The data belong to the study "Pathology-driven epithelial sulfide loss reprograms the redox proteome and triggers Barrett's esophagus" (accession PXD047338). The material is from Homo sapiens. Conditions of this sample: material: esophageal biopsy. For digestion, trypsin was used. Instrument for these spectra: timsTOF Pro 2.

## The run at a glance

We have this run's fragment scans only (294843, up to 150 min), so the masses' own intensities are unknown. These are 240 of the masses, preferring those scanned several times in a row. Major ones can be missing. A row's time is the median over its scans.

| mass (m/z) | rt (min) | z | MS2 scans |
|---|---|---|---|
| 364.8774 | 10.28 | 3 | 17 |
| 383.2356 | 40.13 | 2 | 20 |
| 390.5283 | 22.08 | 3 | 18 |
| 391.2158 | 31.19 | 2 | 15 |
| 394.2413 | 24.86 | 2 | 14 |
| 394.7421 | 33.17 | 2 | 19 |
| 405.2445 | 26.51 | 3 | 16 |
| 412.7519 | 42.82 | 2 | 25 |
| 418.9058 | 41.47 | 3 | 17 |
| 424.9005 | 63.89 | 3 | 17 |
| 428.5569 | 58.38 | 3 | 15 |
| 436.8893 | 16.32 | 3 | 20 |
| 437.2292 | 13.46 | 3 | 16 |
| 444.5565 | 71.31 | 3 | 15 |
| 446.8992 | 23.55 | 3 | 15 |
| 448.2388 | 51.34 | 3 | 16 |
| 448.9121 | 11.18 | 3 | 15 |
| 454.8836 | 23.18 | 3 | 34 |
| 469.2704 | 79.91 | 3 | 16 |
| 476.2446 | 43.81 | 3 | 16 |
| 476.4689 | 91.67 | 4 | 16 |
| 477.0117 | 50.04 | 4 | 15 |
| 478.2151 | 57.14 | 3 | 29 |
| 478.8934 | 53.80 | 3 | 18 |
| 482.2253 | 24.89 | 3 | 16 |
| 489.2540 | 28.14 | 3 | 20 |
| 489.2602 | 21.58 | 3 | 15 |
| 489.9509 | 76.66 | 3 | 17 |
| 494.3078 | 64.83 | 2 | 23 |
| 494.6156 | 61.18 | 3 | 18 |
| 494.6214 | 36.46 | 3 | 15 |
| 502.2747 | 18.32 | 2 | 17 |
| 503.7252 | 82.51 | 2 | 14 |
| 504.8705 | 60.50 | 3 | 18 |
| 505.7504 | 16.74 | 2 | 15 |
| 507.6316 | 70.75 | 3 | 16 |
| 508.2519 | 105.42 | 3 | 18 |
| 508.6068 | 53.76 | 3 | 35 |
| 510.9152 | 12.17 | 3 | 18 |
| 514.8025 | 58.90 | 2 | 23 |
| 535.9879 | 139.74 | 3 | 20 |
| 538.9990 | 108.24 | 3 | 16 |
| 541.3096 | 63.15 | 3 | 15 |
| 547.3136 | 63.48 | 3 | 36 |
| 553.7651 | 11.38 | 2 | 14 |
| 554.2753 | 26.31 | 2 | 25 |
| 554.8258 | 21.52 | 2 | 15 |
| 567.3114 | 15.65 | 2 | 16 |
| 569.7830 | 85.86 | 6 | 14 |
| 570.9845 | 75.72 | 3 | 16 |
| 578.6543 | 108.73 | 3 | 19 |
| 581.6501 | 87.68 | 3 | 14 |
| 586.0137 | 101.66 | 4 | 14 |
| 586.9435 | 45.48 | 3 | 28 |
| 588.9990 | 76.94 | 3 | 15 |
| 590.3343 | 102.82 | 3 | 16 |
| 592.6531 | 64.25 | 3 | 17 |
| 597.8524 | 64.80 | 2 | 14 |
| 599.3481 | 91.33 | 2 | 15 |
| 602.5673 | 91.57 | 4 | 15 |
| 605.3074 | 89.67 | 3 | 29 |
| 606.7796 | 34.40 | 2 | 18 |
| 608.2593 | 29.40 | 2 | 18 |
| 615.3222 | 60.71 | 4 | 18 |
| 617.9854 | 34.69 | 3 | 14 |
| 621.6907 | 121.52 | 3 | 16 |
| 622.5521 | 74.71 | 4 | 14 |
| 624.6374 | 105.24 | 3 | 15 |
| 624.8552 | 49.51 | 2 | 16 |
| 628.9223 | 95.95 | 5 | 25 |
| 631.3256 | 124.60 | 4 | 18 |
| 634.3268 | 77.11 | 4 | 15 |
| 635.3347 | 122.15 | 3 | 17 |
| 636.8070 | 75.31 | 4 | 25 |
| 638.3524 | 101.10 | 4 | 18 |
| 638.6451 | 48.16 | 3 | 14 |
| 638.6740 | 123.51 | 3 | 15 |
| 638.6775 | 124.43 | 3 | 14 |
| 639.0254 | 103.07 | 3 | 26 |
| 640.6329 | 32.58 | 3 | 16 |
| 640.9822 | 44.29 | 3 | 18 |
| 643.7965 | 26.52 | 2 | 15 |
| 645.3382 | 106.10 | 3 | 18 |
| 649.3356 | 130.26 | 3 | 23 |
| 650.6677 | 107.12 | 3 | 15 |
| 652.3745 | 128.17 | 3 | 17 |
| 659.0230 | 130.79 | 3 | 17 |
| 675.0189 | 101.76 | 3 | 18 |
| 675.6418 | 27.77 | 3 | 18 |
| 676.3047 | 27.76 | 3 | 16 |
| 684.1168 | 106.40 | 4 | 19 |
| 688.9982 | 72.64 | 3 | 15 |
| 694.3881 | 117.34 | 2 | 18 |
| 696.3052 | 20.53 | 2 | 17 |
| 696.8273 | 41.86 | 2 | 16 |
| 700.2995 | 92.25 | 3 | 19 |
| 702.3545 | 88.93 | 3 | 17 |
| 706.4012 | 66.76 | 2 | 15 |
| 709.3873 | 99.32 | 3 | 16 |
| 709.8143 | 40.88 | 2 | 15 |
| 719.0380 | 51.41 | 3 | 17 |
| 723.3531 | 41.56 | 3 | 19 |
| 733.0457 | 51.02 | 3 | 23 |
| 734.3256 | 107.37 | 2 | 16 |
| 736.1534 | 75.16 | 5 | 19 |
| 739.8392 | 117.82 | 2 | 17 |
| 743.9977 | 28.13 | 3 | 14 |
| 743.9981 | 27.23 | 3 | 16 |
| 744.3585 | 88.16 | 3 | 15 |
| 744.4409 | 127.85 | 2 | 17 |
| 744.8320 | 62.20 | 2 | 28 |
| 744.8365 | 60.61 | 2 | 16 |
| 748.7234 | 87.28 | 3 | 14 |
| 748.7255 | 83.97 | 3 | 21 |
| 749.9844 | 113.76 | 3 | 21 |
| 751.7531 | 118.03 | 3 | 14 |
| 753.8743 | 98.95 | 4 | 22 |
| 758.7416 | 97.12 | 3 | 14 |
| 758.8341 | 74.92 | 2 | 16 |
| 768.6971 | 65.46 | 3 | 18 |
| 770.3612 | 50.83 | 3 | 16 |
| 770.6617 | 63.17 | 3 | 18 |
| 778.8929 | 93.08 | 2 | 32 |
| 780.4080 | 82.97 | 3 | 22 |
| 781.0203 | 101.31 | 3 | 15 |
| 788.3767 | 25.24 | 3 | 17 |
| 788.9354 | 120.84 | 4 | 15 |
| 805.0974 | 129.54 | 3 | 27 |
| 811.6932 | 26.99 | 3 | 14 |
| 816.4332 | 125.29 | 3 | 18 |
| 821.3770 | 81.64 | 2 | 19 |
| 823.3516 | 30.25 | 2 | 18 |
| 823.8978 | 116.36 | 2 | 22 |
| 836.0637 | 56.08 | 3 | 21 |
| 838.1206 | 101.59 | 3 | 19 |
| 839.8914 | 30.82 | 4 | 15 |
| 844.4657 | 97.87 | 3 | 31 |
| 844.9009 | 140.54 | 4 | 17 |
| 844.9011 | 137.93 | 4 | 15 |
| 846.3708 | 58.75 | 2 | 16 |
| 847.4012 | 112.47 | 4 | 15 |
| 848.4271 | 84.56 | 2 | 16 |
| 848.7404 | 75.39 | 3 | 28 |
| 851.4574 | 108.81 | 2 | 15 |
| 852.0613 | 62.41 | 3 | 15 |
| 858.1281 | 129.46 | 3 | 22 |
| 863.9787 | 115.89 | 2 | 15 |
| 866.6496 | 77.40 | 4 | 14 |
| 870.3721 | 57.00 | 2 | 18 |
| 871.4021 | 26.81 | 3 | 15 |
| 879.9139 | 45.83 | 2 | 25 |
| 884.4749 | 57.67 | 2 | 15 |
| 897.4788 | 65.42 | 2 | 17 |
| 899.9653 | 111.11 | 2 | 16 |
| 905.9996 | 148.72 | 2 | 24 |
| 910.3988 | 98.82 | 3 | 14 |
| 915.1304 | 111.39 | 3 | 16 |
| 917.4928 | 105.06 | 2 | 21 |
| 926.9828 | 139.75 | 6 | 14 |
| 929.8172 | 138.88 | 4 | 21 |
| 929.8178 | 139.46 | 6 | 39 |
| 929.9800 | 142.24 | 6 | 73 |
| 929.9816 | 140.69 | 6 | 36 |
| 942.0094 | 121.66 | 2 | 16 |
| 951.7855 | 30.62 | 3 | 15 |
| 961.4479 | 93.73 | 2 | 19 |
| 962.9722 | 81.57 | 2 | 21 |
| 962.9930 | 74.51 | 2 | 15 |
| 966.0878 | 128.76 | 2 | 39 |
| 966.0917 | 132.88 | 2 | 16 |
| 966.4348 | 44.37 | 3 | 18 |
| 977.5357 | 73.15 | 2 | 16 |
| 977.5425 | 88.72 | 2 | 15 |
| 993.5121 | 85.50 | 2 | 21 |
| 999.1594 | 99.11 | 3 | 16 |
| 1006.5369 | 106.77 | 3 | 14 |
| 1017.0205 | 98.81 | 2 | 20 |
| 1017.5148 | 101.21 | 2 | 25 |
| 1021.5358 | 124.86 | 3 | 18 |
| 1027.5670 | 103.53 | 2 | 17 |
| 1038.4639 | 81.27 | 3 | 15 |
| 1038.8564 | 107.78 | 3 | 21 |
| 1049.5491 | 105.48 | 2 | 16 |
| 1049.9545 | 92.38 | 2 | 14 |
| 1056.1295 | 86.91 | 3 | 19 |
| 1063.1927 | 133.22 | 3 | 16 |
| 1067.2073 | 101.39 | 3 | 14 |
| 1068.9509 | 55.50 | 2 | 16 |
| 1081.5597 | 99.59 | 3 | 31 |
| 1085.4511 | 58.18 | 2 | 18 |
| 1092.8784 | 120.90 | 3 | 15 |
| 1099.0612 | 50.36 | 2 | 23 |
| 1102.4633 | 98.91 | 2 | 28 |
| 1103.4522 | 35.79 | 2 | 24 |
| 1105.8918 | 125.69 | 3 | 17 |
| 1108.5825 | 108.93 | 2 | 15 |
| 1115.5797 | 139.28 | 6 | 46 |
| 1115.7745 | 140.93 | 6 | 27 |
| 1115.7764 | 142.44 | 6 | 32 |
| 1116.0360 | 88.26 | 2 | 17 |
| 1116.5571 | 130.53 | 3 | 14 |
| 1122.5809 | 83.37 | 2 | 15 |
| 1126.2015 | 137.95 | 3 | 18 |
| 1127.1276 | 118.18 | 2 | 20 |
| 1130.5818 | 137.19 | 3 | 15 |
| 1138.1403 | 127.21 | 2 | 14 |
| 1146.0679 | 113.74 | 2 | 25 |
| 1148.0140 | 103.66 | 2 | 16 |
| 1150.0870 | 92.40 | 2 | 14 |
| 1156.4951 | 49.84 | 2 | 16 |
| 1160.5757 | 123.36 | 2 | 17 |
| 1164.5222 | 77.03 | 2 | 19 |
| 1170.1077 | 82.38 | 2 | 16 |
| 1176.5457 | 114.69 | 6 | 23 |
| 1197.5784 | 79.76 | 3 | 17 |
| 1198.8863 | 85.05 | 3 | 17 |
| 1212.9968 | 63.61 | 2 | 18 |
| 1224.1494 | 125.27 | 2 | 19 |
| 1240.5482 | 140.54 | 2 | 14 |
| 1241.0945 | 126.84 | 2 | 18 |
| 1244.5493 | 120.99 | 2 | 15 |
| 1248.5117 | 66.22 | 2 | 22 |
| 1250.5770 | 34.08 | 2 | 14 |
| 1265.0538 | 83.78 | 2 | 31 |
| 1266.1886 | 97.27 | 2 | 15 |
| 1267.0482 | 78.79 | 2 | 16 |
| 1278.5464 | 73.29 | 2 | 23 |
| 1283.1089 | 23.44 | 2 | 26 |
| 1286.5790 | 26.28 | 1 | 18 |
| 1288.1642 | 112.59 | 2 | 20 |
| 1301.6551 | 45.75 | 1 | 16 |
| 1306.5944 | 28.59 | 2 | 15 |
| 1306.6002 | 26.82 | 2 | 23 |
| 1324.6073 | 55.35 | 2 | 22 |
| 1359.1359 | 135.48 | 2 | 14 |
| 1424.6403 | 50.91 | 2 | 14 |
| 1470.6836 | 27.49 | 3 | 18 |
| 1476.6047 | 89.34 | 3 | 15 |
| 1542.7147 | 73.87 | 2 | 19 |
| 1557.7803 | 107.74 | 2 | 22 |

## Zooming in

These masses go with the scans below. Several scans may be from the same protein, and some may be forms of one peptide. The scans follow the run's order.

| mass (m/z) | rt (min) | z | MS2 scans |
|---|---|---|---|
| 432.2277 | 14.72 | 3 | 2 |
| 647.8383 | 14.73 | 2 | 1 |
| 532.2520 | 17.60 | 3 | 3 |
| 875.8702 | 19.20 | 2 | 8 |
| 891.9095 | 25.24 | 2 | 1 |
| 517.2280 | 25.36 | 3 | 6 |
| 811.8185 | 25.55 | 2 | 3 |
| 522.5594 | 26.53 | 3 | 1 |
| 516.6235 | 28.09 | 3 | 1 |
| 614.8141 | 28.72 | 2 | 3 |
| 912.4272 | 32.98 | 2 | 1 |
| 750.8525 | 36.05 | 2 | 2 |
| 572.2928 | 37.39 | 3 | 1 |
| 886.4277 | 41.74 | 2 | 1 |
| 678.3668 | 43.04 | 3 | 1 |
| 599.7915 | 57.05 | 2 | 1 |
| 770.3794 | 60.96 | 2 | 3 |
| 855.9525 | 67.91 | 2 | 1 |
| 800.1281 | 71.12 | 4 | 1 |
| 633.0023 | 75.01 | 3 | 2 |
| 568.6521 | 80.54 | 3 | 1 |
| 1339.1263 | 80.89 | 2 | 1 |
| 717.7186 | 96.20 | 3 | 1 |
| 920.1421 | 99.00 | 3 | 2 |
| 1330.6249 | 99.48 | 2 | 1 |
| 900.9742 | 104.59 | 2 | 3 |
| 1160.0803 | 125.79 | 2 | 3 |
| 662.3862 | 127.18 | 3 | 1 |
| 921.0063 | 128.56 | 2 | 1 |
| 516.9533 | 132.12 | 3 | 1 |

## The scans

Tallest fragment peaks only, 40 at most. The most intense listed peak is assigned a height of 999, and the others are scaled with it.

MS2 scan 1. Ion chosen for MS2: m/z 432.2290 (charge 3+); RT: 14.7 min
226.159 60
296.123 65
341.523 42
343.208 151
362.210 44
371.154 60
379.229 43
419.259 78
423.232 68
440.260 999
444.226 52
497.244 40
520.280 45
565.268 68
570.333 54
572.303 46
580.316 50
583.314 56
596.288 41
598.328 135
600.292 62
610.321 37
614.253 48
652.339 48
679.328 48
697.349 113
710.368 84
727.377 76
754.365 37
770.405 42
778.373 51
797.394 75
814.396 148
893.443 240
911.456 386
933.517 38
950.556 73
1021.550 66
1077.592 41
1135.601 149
Proposed peptide: GTPKPSEGTPAPR
Posterior probability: 99%
From: MICAL-like protein 1 (MICALL1, Q8N3F8)
Peaks accounted for:
343.208,y3
440.260,y4
598.328,y6
727.377,y7
814.396,y8
911.456,y9
520.280,y10 2+
697.349,b7
754.365,b8
423.232,y4-NH3
580.316,y6-H2O
893.443,y9-H2O
610.321,y12-H2O 2+
371.154,internal PSEG

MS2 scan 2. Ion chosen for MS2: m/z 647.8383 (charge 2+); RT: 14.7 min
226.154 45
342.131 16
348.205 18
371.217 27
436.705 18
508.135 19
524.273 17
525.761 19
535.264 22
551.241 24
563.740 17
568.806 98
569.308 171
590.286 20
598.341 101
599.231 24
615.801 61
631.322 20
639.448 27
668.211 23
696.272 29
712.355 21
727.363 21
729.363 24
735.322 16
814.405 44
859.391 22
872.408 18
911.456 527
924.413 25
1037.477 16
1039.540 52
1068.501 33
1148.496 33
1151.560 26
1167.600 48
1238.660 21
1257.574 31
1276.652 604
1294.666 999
Same neutral mass as scan 1, in a different charge state and at about the same time. Shared peaks include scan 1's y6, y7, y8 and y9.
Proposed peptide: GTPKPSEGTPAPR
Posterior probability: 99%
From: MICAL-like protein 1 (MICALL1, Q8N3F8)
Peaks accounted for:
598.341,y6
727.363,y7
814.405,y8
911.456,y9
1039.540,y10
568.806,y11 2+
524.273,y5-NH3
1294.666,precursor

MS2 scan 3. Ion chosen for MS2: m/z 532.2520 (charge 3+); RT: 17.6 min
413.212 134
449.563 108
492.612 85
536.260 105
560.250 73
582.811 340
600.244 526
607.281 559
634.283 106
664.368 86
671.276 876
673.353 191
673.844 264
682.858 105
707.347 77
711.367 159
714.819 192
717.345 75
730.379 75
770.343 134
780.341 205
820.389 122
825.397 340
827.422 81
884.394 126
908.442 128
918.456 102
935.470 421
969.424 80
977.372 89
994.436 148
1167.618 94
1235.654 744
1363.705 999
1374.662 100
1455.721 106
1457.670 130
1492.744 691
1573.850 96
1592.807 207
Proposed peptide: KHIM[+15.9949]GQNVADYM[+15.9949]R
Posterior probability: 90%
From: Large ribosomal subunit protein uL18 (RPL5, P46777)
Peaks accounted for:
600.244,y4
671.276,y5
770.343,y6
884.394,y7
711.367,b6
825.397,b7
413.212,b7 2+
607.281,y5-CH4SO
820.389,y7-CH4SO
994.436,y8-H2O
Likely also present: VEQATKPSFESGRR, 3+, precursor 531.28. Ions: y8 935.470, y11 1235.654, y12 1363.705, y13 1492.744

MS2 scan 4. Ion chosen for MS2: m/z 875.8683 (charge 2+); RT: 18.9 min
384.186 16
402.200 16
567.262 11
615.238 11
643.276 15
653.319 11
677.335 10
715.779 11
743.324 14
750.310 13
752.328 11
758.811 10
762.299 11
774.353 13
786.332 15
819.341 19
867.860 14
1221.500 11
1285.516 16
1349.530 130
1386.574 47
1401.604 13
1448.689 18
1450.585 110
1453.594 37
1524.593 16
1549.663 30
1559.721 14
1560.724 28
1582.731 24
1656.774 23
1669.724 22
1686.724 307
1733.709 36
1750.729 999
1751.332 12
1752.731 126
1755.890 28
Proposed peptide: NSVTPDM[+15.9949]M[+31.9898]EEMYKK
Posterior probability: 15%
Close rivals: NSVTPDM[+15.9949]MEEM[+31.9898]YKK (prob. 10%); NSVTPDMM[+31.9898]EEM[+15.9949]YKK (prob. 10%)
Positional isomers that this scan does not fully resolve.
From: Large ribosomal subunit protein uL18 (RPL5, P46777), if the peptide is right
Peaks accounted for under the best match:
1349.530,y10
1450.585,y11
1549.663,y12
402.200,b4
384.186,b4-H2O
1750.729,precursor

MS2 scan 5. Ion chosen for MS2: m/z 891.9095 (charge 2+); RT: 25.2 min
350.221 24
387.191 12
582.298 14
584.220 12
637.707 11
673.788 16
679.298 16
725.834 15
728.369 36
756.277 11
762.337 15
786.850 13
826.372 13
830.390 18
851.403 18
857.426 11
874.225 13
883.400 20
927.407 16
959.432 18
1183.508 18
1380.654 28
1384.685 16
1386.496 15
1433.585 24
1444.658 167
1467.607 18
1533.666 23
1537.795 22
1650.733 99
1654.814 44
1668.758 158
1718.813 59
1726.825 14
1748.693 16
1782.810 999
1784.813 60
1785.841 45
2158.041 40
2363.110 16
Proposed peptide: IHVSYQETQQM[+15.9949]QM[+15.9949]K
Posterior probability: 90%
From: Kinectin (KTN1, Q86UP2)
Peaks accounted for:
1183.508,y9
673.788,y10 2+
1433.585,y11
350.221,b3
728.369,b6
857.426,b7
826.372,y13-H2O 2+
582.298,b5-H2O
883.400,precursor-NH3 2+
1782.810,precursor

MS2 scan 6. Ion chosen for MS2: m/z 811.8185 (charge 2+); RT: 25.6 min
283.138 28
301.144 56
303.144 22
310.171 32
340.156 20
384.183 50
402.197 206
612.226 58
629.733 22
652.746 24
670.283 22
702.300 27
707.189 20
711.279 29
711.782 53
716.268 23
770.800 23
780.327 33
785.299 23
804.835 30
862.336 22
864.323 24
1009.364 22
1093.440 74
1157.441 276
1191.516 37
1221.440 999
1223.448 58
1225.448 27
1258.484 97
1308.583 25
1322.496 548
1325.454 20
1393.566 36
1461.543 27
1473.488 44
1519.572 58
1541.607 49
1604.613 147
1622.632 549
Proposed peptide: NSVTPDM[+15.9949]M[+31.9898]EEMYK
Posterior probability: 55%
Close rivals: NSVTPDM[+15.9949]MEEM[+31.9898]YK (prob. 30%)
Positional isomers that this scan does not fully resolve.
From: Large ribosomal subunit protein uL18 (RPL5, P46777)
Peaks accounted for under the best match:
310.171,y2
862.336,y6
1009.364,y7
1221.440,y9
1322.496,y10
711.279,y11 2+
402.197,b4
1157.441,y9-CH4SO
1258.484,y10-CH4SO
652.746,y10-H2O 2+
283.138,b3-H2O
384.183,b4-H2O
1622.632,precursor

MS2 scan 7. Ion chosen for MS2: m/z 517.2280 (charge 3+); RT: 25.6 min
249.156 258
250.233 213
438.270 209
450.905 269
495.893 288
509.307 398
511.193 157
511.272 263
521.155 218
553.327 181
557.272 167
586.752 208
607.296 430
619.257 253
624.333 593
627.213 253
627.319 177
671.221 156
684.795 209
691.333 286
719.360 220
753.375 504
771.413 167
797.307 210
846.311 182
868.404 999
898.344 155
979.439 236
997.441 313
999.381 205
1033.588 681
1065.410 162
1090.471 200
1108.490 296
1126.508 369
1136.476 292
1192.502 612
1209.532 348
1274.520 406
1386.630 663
Proposed peptide: YLM[+15.9949]EEDEDAYKK
Posterior probability: 99%
From: Large ribosomal subunit protein uL18 (RPL5, P46777)
Peaks accounted for:
438.270,y3
509.307,y4
624.333,y5
753.375,y6
868.404,y7
997.441,y8
797.307,b6
979.439,y8-H2O
1209.532,y10-CH4SO
684.795,y11-H2O 2+
249.156,a2
495.893,precursor-CH4SO 3+
521.155,internal M[+15.9949]EED

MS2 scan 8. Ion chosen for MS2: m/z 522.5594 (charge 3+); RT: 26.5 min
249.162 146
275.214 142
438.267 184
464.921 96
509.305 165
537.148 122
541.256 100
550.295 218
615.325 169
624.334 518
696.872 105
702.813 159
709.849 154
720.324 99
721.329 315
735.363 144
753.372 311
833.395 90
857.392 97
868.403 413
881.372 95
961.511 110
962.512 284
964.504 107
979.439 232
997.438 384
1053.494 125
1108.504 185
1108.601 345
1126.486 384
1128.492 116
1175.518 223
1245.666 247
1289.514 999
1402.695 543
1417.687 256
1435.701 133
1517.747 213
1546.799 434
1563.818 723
Compared with scan 7, the neutral mass is about 15.99 Da heavier. The peaks in common include that scan's y3, y4, y5, y6, y7 and y8.
Proposed peptide: YLM[+31.9898]EEDEDAYKK
Posterior probability: 85%
From: Large ribosomal subunit protein uL18 (RPL5, P46777)
Peaks accounted for:
438.267,y3
509.305,y4
624.334,y5
753.372,y6
868.403,y7
997.438,y8
1126.486,y9
1289.514,y10
735.363,y6-H2O
979.439,y8-H2O
249.162,a2
537.148,internal M[+31.9898]EED

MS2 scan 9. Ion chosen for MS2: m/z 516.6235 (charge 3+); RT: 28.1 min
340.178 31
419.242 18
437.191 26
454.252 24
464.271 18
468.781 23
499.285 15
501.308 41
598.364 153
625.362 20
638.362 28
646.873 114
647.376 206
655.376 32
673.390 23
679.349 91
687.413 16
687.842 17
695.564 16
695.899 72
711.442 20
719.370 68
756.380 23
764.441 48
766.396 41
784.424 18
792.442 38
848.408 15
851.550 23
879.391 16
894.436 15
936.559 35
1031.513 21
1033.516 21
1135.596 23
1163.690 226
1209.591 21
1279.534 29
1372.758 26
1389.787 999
Proposed peptide: ASPEARPQIPTKPR
Posterior probability: 99%
From: MICAL-like protein 1 (MICALL1, Q8N3F8)
Peaks accounted for:
501.308,y4
598.364,y5
711.442,y6
936.559,y8
468.781,y8 2+
1163.690,y10
646.873,y11 2+
1389.787,y12
638.362,y11-NH3 2+
1372.758,y12-NH3
679.349,internal PEARPQ

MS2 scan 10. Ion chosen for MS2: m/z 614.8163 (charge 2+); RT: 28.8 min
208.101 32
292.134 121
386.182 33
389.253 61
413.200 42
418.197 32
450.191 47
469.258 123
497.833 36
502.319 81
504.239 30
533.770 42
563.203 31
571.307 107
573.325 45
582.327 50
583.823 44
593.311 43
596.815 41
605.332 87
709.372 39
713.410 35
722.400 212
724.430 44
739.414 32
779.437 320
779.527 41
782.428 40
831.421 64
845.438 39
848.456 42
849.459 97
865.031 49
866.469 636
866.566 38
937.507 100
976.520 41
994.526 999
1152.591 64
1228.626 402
Proposed peptide: SFGASGGYIGGKK
Posterior probability: 99%
From: Serine palmitoyltransferase 2 (SPTLC2, O15270)
Peaks accounted for:
389.253,y4
779.437,y8
866.469,y9
937.507,y10
469.258,y10 2+
994.526,y11
571.307,y12 2+
450.191,b5
848.456,y9-H2O
976.520,y11-H2O
1228.626,precursor

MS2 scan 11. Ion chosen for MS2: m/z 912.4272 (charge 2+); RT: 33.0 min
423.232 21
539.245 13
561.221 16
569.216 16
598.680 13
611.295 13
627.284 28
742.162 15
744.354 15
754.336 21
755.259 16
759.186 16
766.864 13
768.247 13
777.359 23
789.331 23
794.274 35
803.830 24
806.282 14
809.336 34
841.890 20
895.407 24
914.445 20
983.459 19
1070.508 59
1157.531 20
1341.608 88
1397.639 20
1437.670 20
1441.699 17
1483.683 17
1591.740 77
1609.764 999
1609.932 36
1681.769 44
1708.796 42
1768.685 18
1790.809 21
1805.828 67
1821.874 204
Proposed peptide: DVPGGGPSSSAPAGAEADGPK
Posterior probability: 90%
From: MICAL-like protein 1 (MICALL1, Q8N3F8)
Peaks accounted for:
744.354,y8
1070.508,y12
1157.531,y13
1341.608,y15
1609.764,y19
1708.796,y20
754.336,b9
895.407,y10-NH3
1437.670,y17-H2O
1591.740,y19-H2O

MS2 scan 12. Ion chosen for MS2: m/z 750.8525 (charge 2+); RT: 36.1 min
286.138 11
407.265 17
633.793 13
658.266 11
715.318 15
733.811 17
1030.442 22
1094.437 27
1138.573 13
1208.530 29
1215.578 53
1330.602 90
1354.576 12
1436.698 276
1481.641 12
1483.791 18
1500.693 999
Proposed peptide: AVDSSSM[+15.9949]REDLFK
Posterior probability: 90%
From: Transcription elongation regulator 1 (TCERG1, O14776)
Peaks accounted for:
407.265,y3
1215.578,y10
1330.602,y11
286.138,b3
1094.437,b10
1354.576,b12
1030.442,b10-CH4SO
1500.693,precursor

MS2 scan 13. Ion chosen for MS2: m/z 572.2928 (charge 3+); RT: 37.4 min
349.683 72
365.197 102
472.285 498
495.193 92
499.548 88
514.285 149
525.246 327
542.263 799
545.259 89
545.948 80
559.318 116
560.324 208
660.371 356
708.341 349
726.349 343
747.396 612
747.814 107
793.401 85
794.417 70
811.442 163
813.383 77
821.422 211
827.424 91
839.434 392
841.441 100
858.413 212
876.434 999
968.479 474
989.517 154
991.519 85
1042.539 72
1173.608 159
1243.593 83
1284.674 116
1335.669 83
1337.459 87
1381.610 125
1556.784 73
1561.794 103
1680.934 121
Proposed peptide: RQEQPSIESTSPISR
Posterior probability: 99%
From: Sickle tail protein homolog (KIAA1217, Q5T5P2)
Peaks accounted for:
472.285,y4
559.318,y5
660.371,y6
747.396,y7
876.434,y8
989.517,y9
1173.608,y11
542.263,b4
726.349,b6
839.434,b7
968.479,b8
1243.593,b11
365.197,y7-H2O 2+
525.246,b4-NH3
708.341,b6-H2O
821.422,b7-H2O
811.442,a7

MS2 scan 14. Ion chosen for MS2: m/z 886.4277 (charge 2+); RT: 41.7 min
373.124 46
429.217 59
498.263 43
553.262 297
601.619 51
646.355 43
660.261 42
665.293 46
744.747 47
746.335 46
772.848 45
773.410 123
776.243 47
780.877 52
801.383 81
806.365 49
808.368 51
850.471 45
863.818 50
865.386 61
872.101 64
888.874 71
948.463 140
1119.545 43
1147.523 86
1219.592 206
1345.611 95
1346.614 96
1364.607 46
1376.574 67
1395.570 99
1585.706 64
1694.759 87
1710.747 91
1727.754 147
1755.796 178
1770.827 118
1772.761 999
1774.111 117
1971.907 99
Proposed peptide: no reliable match

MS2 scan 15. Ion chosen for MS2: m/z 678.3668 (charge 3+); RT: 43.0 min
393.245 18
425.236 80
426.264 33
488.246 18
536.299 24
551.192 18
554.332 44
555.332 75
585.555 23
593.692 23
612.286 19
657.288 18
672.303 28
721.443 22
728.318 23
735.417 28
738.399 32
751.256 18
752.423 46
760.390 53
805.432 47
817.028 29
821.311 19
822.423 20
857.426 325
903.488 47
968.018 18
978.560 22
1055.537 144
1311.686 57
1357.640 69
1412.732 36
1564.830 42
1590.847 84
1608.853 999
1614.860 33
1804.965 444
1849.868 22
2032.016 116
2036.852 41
Proposed peptide: VEPVPVTKQPTPPSEAAASK
Posterior probability: 90%
From: Kinectin (KTN1, Q86UP2)
Peaks accounted for:
760.390,y8
857.426,y9
1055.537,y11
1311.686,y13
1412.732,y14
1608.853,y16
1804.965,y18
425.236,b4
978.560,b9
1590.847,y16-H2O
393.245,internal PVPV

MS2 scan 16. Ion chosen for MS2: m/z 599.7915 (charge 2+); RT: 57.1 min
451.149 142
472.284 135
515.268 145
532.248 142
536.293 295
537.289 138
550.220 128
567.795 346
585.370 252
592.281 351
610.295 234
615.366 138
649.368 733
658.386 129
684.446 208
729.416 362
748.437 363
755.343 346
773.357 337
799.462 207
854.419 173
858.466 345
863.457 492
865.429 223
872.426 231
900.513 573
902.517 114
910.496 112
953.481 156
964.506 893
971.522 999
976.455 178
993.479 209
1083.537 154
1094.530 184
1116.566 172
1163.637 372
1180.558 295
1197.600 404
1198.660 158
Proposed peptide: SM[+15.9949]TDVLTM[+15.9949]LR
Posterior probability: 99%
From: Sickle tail protein homolog (KIAA1217, Q5T5P2)
Peaks accounted for:
536.293,y4
649.368,y5
748.437,y6
863.457,y7
964.506,y8
451.149,b4
550.220,b5
472.284,y4-CH4SO
585.370,y5-CH4SO
799.462,y7-CH4SO
900.513,y8-CH4SO
1094.530,y9-NH3
567.795,precursor-CH4SO 2+

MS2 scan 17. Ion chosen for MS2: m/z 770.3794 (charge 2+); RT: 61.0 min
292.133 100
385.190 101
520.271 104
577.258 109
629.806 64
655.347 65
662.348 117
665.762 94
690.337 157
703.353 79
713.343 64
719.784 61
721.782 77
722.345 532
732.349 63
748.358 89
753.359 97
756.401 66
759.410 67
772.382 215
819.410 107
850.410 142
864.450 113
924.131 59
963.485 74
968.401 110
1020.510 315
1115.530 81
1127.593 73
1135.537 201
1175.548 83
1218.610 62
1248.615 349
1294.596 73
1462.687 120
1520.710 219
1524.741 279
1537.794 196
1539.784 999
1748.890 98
Proposed peptide: YQLDGLQPGTEYR
Posterior probability: 99%
From: Collagen alpha-1(VII) chain (COL7A1, Q02388)
Peaks accounted for:
722.345,y6
850.410,y7
963.485,y8
1020.510,y9
1135.537,y10
1248.615,y11
292.133,b2
577.258,b5
690.337,b6
662.348,a6

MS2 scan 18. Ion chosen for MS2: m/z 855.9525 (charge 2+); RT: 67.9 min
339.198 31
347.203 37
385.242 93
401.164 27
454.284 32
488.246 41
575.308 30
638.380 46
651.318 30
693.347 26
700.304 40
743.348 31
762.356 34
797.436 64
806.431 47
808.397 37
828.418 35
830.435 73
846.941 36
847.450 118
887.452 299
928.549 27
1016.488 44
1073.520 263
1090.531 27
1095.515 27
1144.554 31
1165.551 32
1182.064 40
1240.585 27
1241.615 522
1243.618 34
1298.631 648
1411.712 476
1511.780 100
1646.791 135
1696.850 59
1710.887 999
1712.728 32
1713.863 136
Proposed peptide: LSVLGPAGEGPSAEVTAR
Posterior probability: 99%
From: Collagen alpha-1(VII) chain (COL7A1, Q02388)
Peaks accounted for:
347.203,y3
575.308,y5
830.435,y8
887.452,y9
1016.488,y10
1073.520,y11
1144.554,y12
1241.615,y13
1298.631,y14
1411.712,y15
638.380,b7
806.431,b9-H2O
846.941,precursor-H2O 2+
1710.887,precursor

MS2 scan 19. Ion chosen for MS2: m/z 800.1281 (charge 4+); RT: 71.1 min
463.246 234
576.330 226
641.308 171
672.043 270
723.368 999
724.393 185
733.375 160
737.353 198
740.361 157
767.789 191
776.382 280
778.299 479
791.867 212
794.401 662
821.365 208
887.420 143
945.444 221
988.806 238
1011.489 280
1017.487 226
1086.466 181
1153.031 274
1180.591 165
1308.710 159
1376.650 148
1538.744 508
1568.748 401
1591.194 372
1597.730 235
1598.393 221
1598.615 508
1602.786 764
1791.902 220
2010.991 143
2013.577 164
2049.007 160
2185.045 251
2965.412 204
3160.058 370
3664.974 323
Proposed peptide: no peptide assigned

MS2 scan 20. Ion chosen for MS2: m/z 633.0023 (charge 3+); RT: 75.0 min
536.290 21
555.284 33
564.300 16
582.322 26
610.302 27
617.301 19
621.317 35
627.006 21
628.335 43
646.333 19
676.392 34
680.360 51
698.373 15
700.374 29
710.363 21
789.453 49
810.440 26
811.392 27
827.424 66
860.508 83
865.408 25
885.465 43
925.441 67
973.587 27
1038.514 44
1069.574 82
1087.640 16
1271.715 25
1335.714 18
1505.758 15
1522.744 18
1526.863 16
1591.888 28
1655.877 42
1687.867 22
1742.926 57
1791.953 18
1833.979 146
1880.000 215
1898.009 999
Proposed peptide: EQIMVLNNKFASFIDK
Posterior probability: 90%
From: Keratin, type II cytoskeletal 1b (KRT77, Q7Z794) (or a close relative), a common contaminant
Peaks accounted for:
680.360,y6
827.424,y7
1069.574,y9
698.373,y12 2+
1522.744,b13
811.392,b7-NH3
925.441,b8-NH3
1505.758,b13-NH3
627.006,precursor-H2O 3+

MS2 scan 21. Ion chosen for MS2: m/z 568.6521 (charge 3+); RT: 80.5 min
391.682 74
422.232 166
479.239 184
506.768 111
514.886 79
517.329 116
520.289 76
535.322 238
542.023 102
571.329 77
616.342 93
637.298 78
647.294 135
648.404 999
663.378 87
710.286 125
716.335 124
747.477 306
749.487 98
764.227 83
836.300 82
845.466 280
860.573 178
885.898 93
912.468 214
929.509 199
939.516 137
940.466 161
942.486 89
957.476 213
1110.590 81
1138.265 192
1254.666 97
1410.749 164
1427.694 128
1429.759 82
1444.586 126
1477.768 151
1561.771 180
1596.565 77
Proposed peptide: FKSHTDQLVLIFAGK
Posterior probability: 99%
From: Ubiquilin-1 (UBQLN1, Q9UMX0)
Peaks accounted for:
422.232,y4
535.322,y5
648.404,y6
747.477,y7
860.573,y8
716.335,b6
957.476,b8
479.239,b8 2+
1429.759,b12
1410.749,y13-H2O
940.466,b8-NH3

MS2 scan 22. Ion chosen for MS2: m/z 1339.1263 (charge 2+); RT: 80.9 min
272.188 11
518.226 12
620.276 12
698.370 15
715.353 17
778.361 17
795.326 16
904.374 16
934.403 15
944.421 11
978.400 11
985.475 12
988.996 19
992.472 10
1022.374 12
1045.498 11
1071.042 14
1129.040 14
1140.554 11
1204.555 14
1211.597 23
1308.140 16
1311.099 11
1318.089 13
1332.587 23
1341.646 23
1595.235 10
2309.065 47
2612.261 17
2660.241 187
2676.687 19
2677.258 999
Proposed peptide: QQLPTFLQQM[+15.9949]QNPDTLSAM[+15.9949]SNPR
Posterior probability: 60%
From: Ubiquilin-1 (UBQLN1, Q9UMX0), if the peptide is right
Peaks accounted for:
620.276,y5
778.361,y7
992.472,y9
1204.555,y11
1341.646,b11-H2O
2677.258,precursor

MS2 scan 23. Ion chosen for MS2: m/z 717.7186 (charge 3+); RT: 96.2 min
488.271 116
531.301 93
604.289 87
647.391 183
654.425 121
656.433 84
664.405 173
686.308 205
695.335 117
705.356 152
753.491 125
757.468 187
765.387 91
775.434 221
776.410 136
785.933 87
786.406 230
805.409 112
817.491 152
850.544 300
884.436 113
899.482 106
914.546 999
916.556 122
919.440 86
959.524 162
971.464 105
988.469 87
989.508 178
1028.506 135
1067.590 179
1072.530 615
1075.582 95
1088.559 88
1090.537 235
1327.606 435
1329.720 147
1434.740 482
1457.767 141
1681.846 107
Proposed peptide: TSTGKETVNATFPVAIVM[+15.9949]LR
Posterior probability: 90%
From: Deoxyribose-phosphate aldolase (DERA, Q9Y315)
Peaks accounted for:
647.391,y5
817.491,y7
914.546,y8
604.289,b6
989.508,b10
1090.537,b11
654.425,y6-CH4SO
850.544,y8-CH4SO
1329.720,y12-H2O
786.406,b8-H2O
971.464,b10-H2O
1072.530,b11-H2O

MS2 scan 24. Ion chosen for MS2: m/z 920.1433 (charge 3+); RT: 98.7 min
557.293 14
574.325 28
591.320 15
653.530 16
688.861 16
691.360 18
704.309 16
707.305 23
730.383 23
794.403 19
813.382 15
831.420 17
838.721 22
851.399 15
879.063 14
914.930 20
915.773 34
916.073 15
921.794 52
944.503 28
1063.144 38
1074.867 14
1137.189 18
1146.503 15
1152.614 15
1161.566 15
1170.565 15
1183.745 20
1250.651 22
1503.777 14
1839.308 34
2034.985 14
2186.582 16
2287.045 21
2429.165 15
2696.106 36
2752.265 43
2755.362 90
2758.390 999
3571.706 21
Proposed peptide: RVNKEESLQM[+15.9949]QVQDILEQNEALK
Posterior probability: 60%
From: Kinectin (KTN1, Q86UP2), if the peptide is right
Peaks accounted for:
574.325,y5
831.420,y7
944.503,y8
851.399,b14 2+
557.293,y5-NH3
691.360,y12-H2O 2+
2758.390,precursor

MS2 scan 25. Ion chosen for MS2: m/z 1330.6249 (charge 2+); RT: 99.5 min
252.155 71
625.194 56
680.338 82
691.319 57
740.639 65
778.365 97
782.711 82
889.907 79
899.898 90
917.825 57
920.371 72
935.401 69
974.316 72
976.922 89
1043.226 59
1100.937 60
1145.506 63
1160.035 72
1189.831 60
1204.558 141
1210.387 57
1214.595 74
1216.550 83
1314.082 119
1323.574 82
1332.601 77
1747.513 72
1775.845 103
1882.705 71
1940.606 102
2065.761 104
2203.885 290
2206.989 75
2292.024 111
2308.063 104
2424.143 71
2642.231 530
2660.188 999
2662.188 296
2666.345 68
Proposed peptide: [-17.0265]-QQLPTFLQQM[+15.9949]QNPDTLSAM[+15.9949]SNPR
Posterior probability: 60%
From: Ubiquilin-1 (UBQLN1, Q9UMX0), if the peptide is right
Peaks accounted for:
691.319,y6
778.365,y7
1204.558,y11
2308.063,y20
1214.595,b10
680.338,b6-H2O

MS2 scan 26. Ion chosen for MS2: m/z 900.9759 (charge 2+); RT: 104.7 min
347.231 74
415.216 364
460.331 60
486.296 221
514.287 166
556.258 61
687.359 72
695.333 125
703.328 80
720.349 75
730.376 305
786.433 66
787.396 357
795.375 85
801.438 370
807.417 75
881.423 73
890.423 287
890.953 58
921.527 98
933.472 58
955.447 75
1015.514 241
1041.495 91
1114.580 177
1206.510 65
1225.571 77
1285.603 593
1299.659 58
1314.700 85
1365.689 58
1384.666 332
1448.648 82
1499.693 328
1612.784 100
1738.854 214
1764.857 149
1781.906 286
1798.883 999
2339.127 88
Proposed peptide: SAAGLSSLVDLGPPLM[+15.9949]EK
Posterior probability: 90%
From: Sickle tail protein homolog (KIAA1217, Q5T5P2)
Peaks accounted for:
730.376,y6
787.396,y7
1015.514,y9
1114.580,y10
1314.700,y12
687.359,b8
786.433,b9

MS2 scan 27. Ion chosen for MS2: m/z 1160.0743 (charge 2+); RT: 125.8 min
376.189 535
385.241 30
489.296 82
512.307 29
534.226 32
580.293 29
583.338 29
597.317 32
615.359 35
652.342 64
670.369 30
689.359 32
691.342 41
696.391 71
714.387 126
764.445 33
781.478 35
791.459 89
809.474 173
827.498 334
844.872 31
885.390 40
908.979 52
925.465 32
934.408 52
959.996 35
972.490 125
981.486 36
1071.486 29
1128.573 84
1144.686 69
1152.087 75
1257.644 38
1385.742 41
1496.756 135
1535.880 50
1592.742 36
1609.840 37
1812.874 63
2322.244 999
Proposed peptide: TENVFVDEPLIHATTYIPLM[+15.9949]
Posterior probability: 45%
Close rivals: TENVFVDEPLIHATTYIP[+15.9949]LM (prob. 20%)
Positional isomers that this scan does not fully resolve.
From: Kinectin (KTN1, Q86UP2), if the peptide is right
Peaks accounted for under the best match:
376.189,y3
652.342,y5
925.465,y8
1385.742,y12
934.408,b8
1257.644,b11
972.490,b17 2+
1496.756,y13-H2O
1812.874,b16-H2O

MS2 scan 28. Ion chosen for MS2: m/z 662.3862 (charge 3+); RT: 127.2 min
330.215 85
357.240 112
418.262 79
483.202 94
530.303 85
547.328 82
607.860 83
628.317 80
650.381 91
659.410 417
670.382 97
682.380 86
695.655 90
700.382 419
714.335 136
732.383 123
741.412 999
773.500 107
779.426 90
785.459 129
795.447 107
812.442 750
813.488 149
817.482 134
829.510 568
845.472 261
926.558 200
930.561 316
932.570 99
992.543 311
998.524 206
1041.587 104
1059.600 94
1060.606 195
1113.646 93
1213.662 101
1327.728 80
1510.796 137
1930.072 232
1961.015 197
Proposed peptide: LKTVEELLETGLIQVATK
Posterior probability: 90%
From: Kinectin (KTN1, Q86UP2)
Peaks accounted for:
418.262,y4
659.410,y6
829.510,y8
930.561,y9
1059.600,y10
530.303,y10 2+
700.382,b6
926.558,b8
1213.662,b11
1041.587,y10-H2O
682.380,b6-H2O
795.447,b7-H2O

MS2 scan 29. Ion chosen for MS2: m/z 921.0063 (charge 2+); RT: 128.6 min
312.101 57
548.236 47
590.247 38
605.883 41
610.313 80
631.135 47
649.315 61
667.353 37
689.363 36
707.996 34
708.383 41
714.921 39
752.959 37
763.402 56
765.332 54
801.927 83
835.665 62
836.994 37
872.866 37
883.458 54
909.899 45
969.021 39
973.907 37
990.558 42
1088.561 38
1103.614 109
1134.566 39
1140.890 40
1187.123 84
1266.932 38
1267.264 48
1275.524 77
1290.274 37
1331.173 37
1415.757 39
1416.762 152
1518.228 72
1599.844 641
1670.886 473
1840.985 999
Proposed peptide: AVAPSPSGAIGGLLEQFAR
Posterior probability: 90%
From: Phosphatidylinositol-3,5-bisphosphate 3-phosphatase MTMR14 (MTMR14, Q8NCE2)
Peaks accounted for:
763.402,y6
1103.614,y10
1415.757,y14
708.383,y14 2+
1599.844,y16
1670.886,y17
610.313,b7
1840.985,precursor

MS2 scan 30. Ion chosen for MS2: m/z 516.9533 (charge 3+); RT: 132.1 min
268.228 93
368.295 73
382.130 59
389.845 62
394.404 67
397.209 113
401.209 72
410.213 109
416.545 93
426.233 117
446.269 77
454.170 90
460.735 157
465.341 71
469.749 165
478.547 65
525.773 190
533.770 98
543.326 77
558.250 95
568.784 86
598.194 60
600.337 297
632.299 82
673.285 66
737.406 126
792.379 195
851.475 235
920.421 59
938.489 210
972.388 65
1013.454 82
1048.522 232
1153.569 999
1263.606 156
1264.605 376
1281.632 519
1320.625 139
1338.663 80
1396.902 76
Proposed peptide: [+210.1984]-GQSQSGGHGPGGGKK
Posterior probability: 85%
From: 26S proteasome regulatory subunit 4 (PSMC1, P62191)
Peaks accounted for:
446.269,y5
543.326,y6
600.337,y7
737.406,y8
426.233,y10 2+
938.489,y11
469.749,y11 2+
533.770,y12 2+
1153.569,y13
1281.632,y14
268.228,b1
460.735,y11-H2O 2+
1048.522,y12-H2O
568.784,y13-NH3 2+
1263.606,y14-H2O
1264.605,y14-NH3
368.295,a2

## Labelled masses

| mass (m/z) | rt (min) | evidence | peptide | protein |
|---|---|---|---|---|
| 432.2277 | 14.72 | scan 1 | GTPKPSEGTPAPR | MICALL1 |
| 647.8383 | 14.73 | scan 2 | GTPKPSEGTPAPR | MICALL1 |
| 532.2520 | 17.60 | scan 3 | KHIM[+15.9949]GQNVADYM[+15.9949]R | RPL5 |
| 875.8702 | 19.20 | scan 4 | NSVTPDM[+15.9949]M[+31.9898]EEMYKK (only a guess) | RPL5, if the peptide is right |
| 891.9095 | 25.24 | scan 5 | IHVSYQETQQM[+15.9949]QM[+15.9949]K | KTN1 |
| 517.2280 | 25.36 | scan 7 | YLM[+15.9949]EEDEDAYKK | RPL5 |
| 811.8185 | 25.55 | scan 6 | NSVTPDM[+15.9949]M[+31.9898]EEMYK (site uncertain) | RPL5 |
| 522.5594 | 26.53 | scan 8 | YLM[+31.9898]EEDEDAYKK | RPL5 |
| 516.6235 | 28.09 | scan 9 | ASPEARPQIPTKPR | MICALL1 |
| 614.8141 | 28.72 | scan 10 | SFGASGGYIGGKK | SPTLC2 |
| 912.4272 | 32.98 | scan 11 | DVPGGGPSSSAPAGAEADGPK | MICALL1 |
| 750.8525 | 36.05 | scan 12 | AVDSSSM[+15.9949]REDLFK | TCERG1 |
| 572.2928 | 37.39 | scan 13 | RQEQPSIESTSPISR | KIAA1217 |
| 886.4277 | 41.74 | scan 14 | unknown | - |
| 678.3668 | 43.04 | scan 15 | VEPVPVTKQPTPPSEAAASK | KTN1 |
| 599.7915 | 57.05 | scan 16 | SM[+15.9949]TDVLTM[+15.9949]LR | KIAA1217 |
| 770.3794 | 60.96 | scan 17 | YQLDGLQPGTEYR | COL7A1 |
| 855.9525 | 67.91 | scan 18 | LSVLGPAGEGPSAEVTAR | COL7A1 |
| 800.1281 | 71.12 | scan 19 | unknown | - |
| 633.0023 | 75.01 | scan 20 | EQIMVLNNKFASFIDK | KRT77 (or a close relative), a contaminant |
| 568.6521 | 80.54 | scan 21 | FKSHTDQLVLIFAGK | UBQLN1 |
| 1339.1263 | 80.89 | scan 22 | QQLPTFLQQM[+15.9949]QNPDTLSAM[+15.9949]SNPR (uncertain) | UBQLN1, if the peptide is right |
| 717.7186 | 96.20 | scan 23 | TSTGKETVNATFPVAIVM[+15.9949]LR | DERA |
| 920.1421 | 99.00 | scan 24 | RVNKEESLQM[+15.9949]QVQDILEQNEALK (uncertain) | KTN1, if the peptide is right |
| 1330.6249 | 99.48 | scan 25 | [-17.0265]-QQLPTFLQQM[+15.9949]QNPDTLSAM[+15.9949]SNPR (uncertain) | UBQLN1, if the peptide is right |
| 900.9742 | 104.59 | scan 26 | SAAGLSSLVDLGPPLM[+15.9949]EK | KIAA1217 |
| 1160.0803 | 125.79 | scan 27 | TENVFVDEPLIHATTYIPLM[+15.9949] (only a guess) | KTN1, if the peptide is right |
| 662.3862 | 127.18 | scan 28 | LKTVEELLETGLIQVATK | KTN1 |
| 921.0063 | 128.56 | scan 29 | AVAPSPSGAIGGLLEQFAR | MTMR14 |
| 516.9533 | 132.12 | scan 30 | [+210.1984]-GQSQSGGHGPGGGKK | PSMC1 |

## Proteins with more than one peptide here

- Scans 1, 2, 9 and 11: 3 peptides of MICAL-like protein 1 (MICALL1, Q8N3F8). These scans cover residues 251-285 and 354-366 of its 863 residues.
- Scans 3, 6, 7 and 8: 3 peptides of Large ribosomal subunit protein uL18 (RPL5, P46777). These scans cover residues 197-221 and 229-241 of its 297 residues. Scan 4 may belong here too.
- Scans 5, 15 and 28: 3 peptides of Kinectin (KTN1, Q86UP2). These scans cover residues 143-162, 394-407 and 744-761 of its 1357 residues. Scans 24 and 27 may belong here too.
- Scans 13, 16 and 26: 3 peptides of Sickle tail protein homolog (KIAA1217, Q5T5P2). These scans cover residues 526-543, 809-818 and 1640-1654 of its 1943 residues.
- Scans 17 and 18: 2 peptides of Collagen alpha-1(VII) chain (COL7A1, Q02388). These scans cover residues 469-481 and 934-951 of its 2944 residues.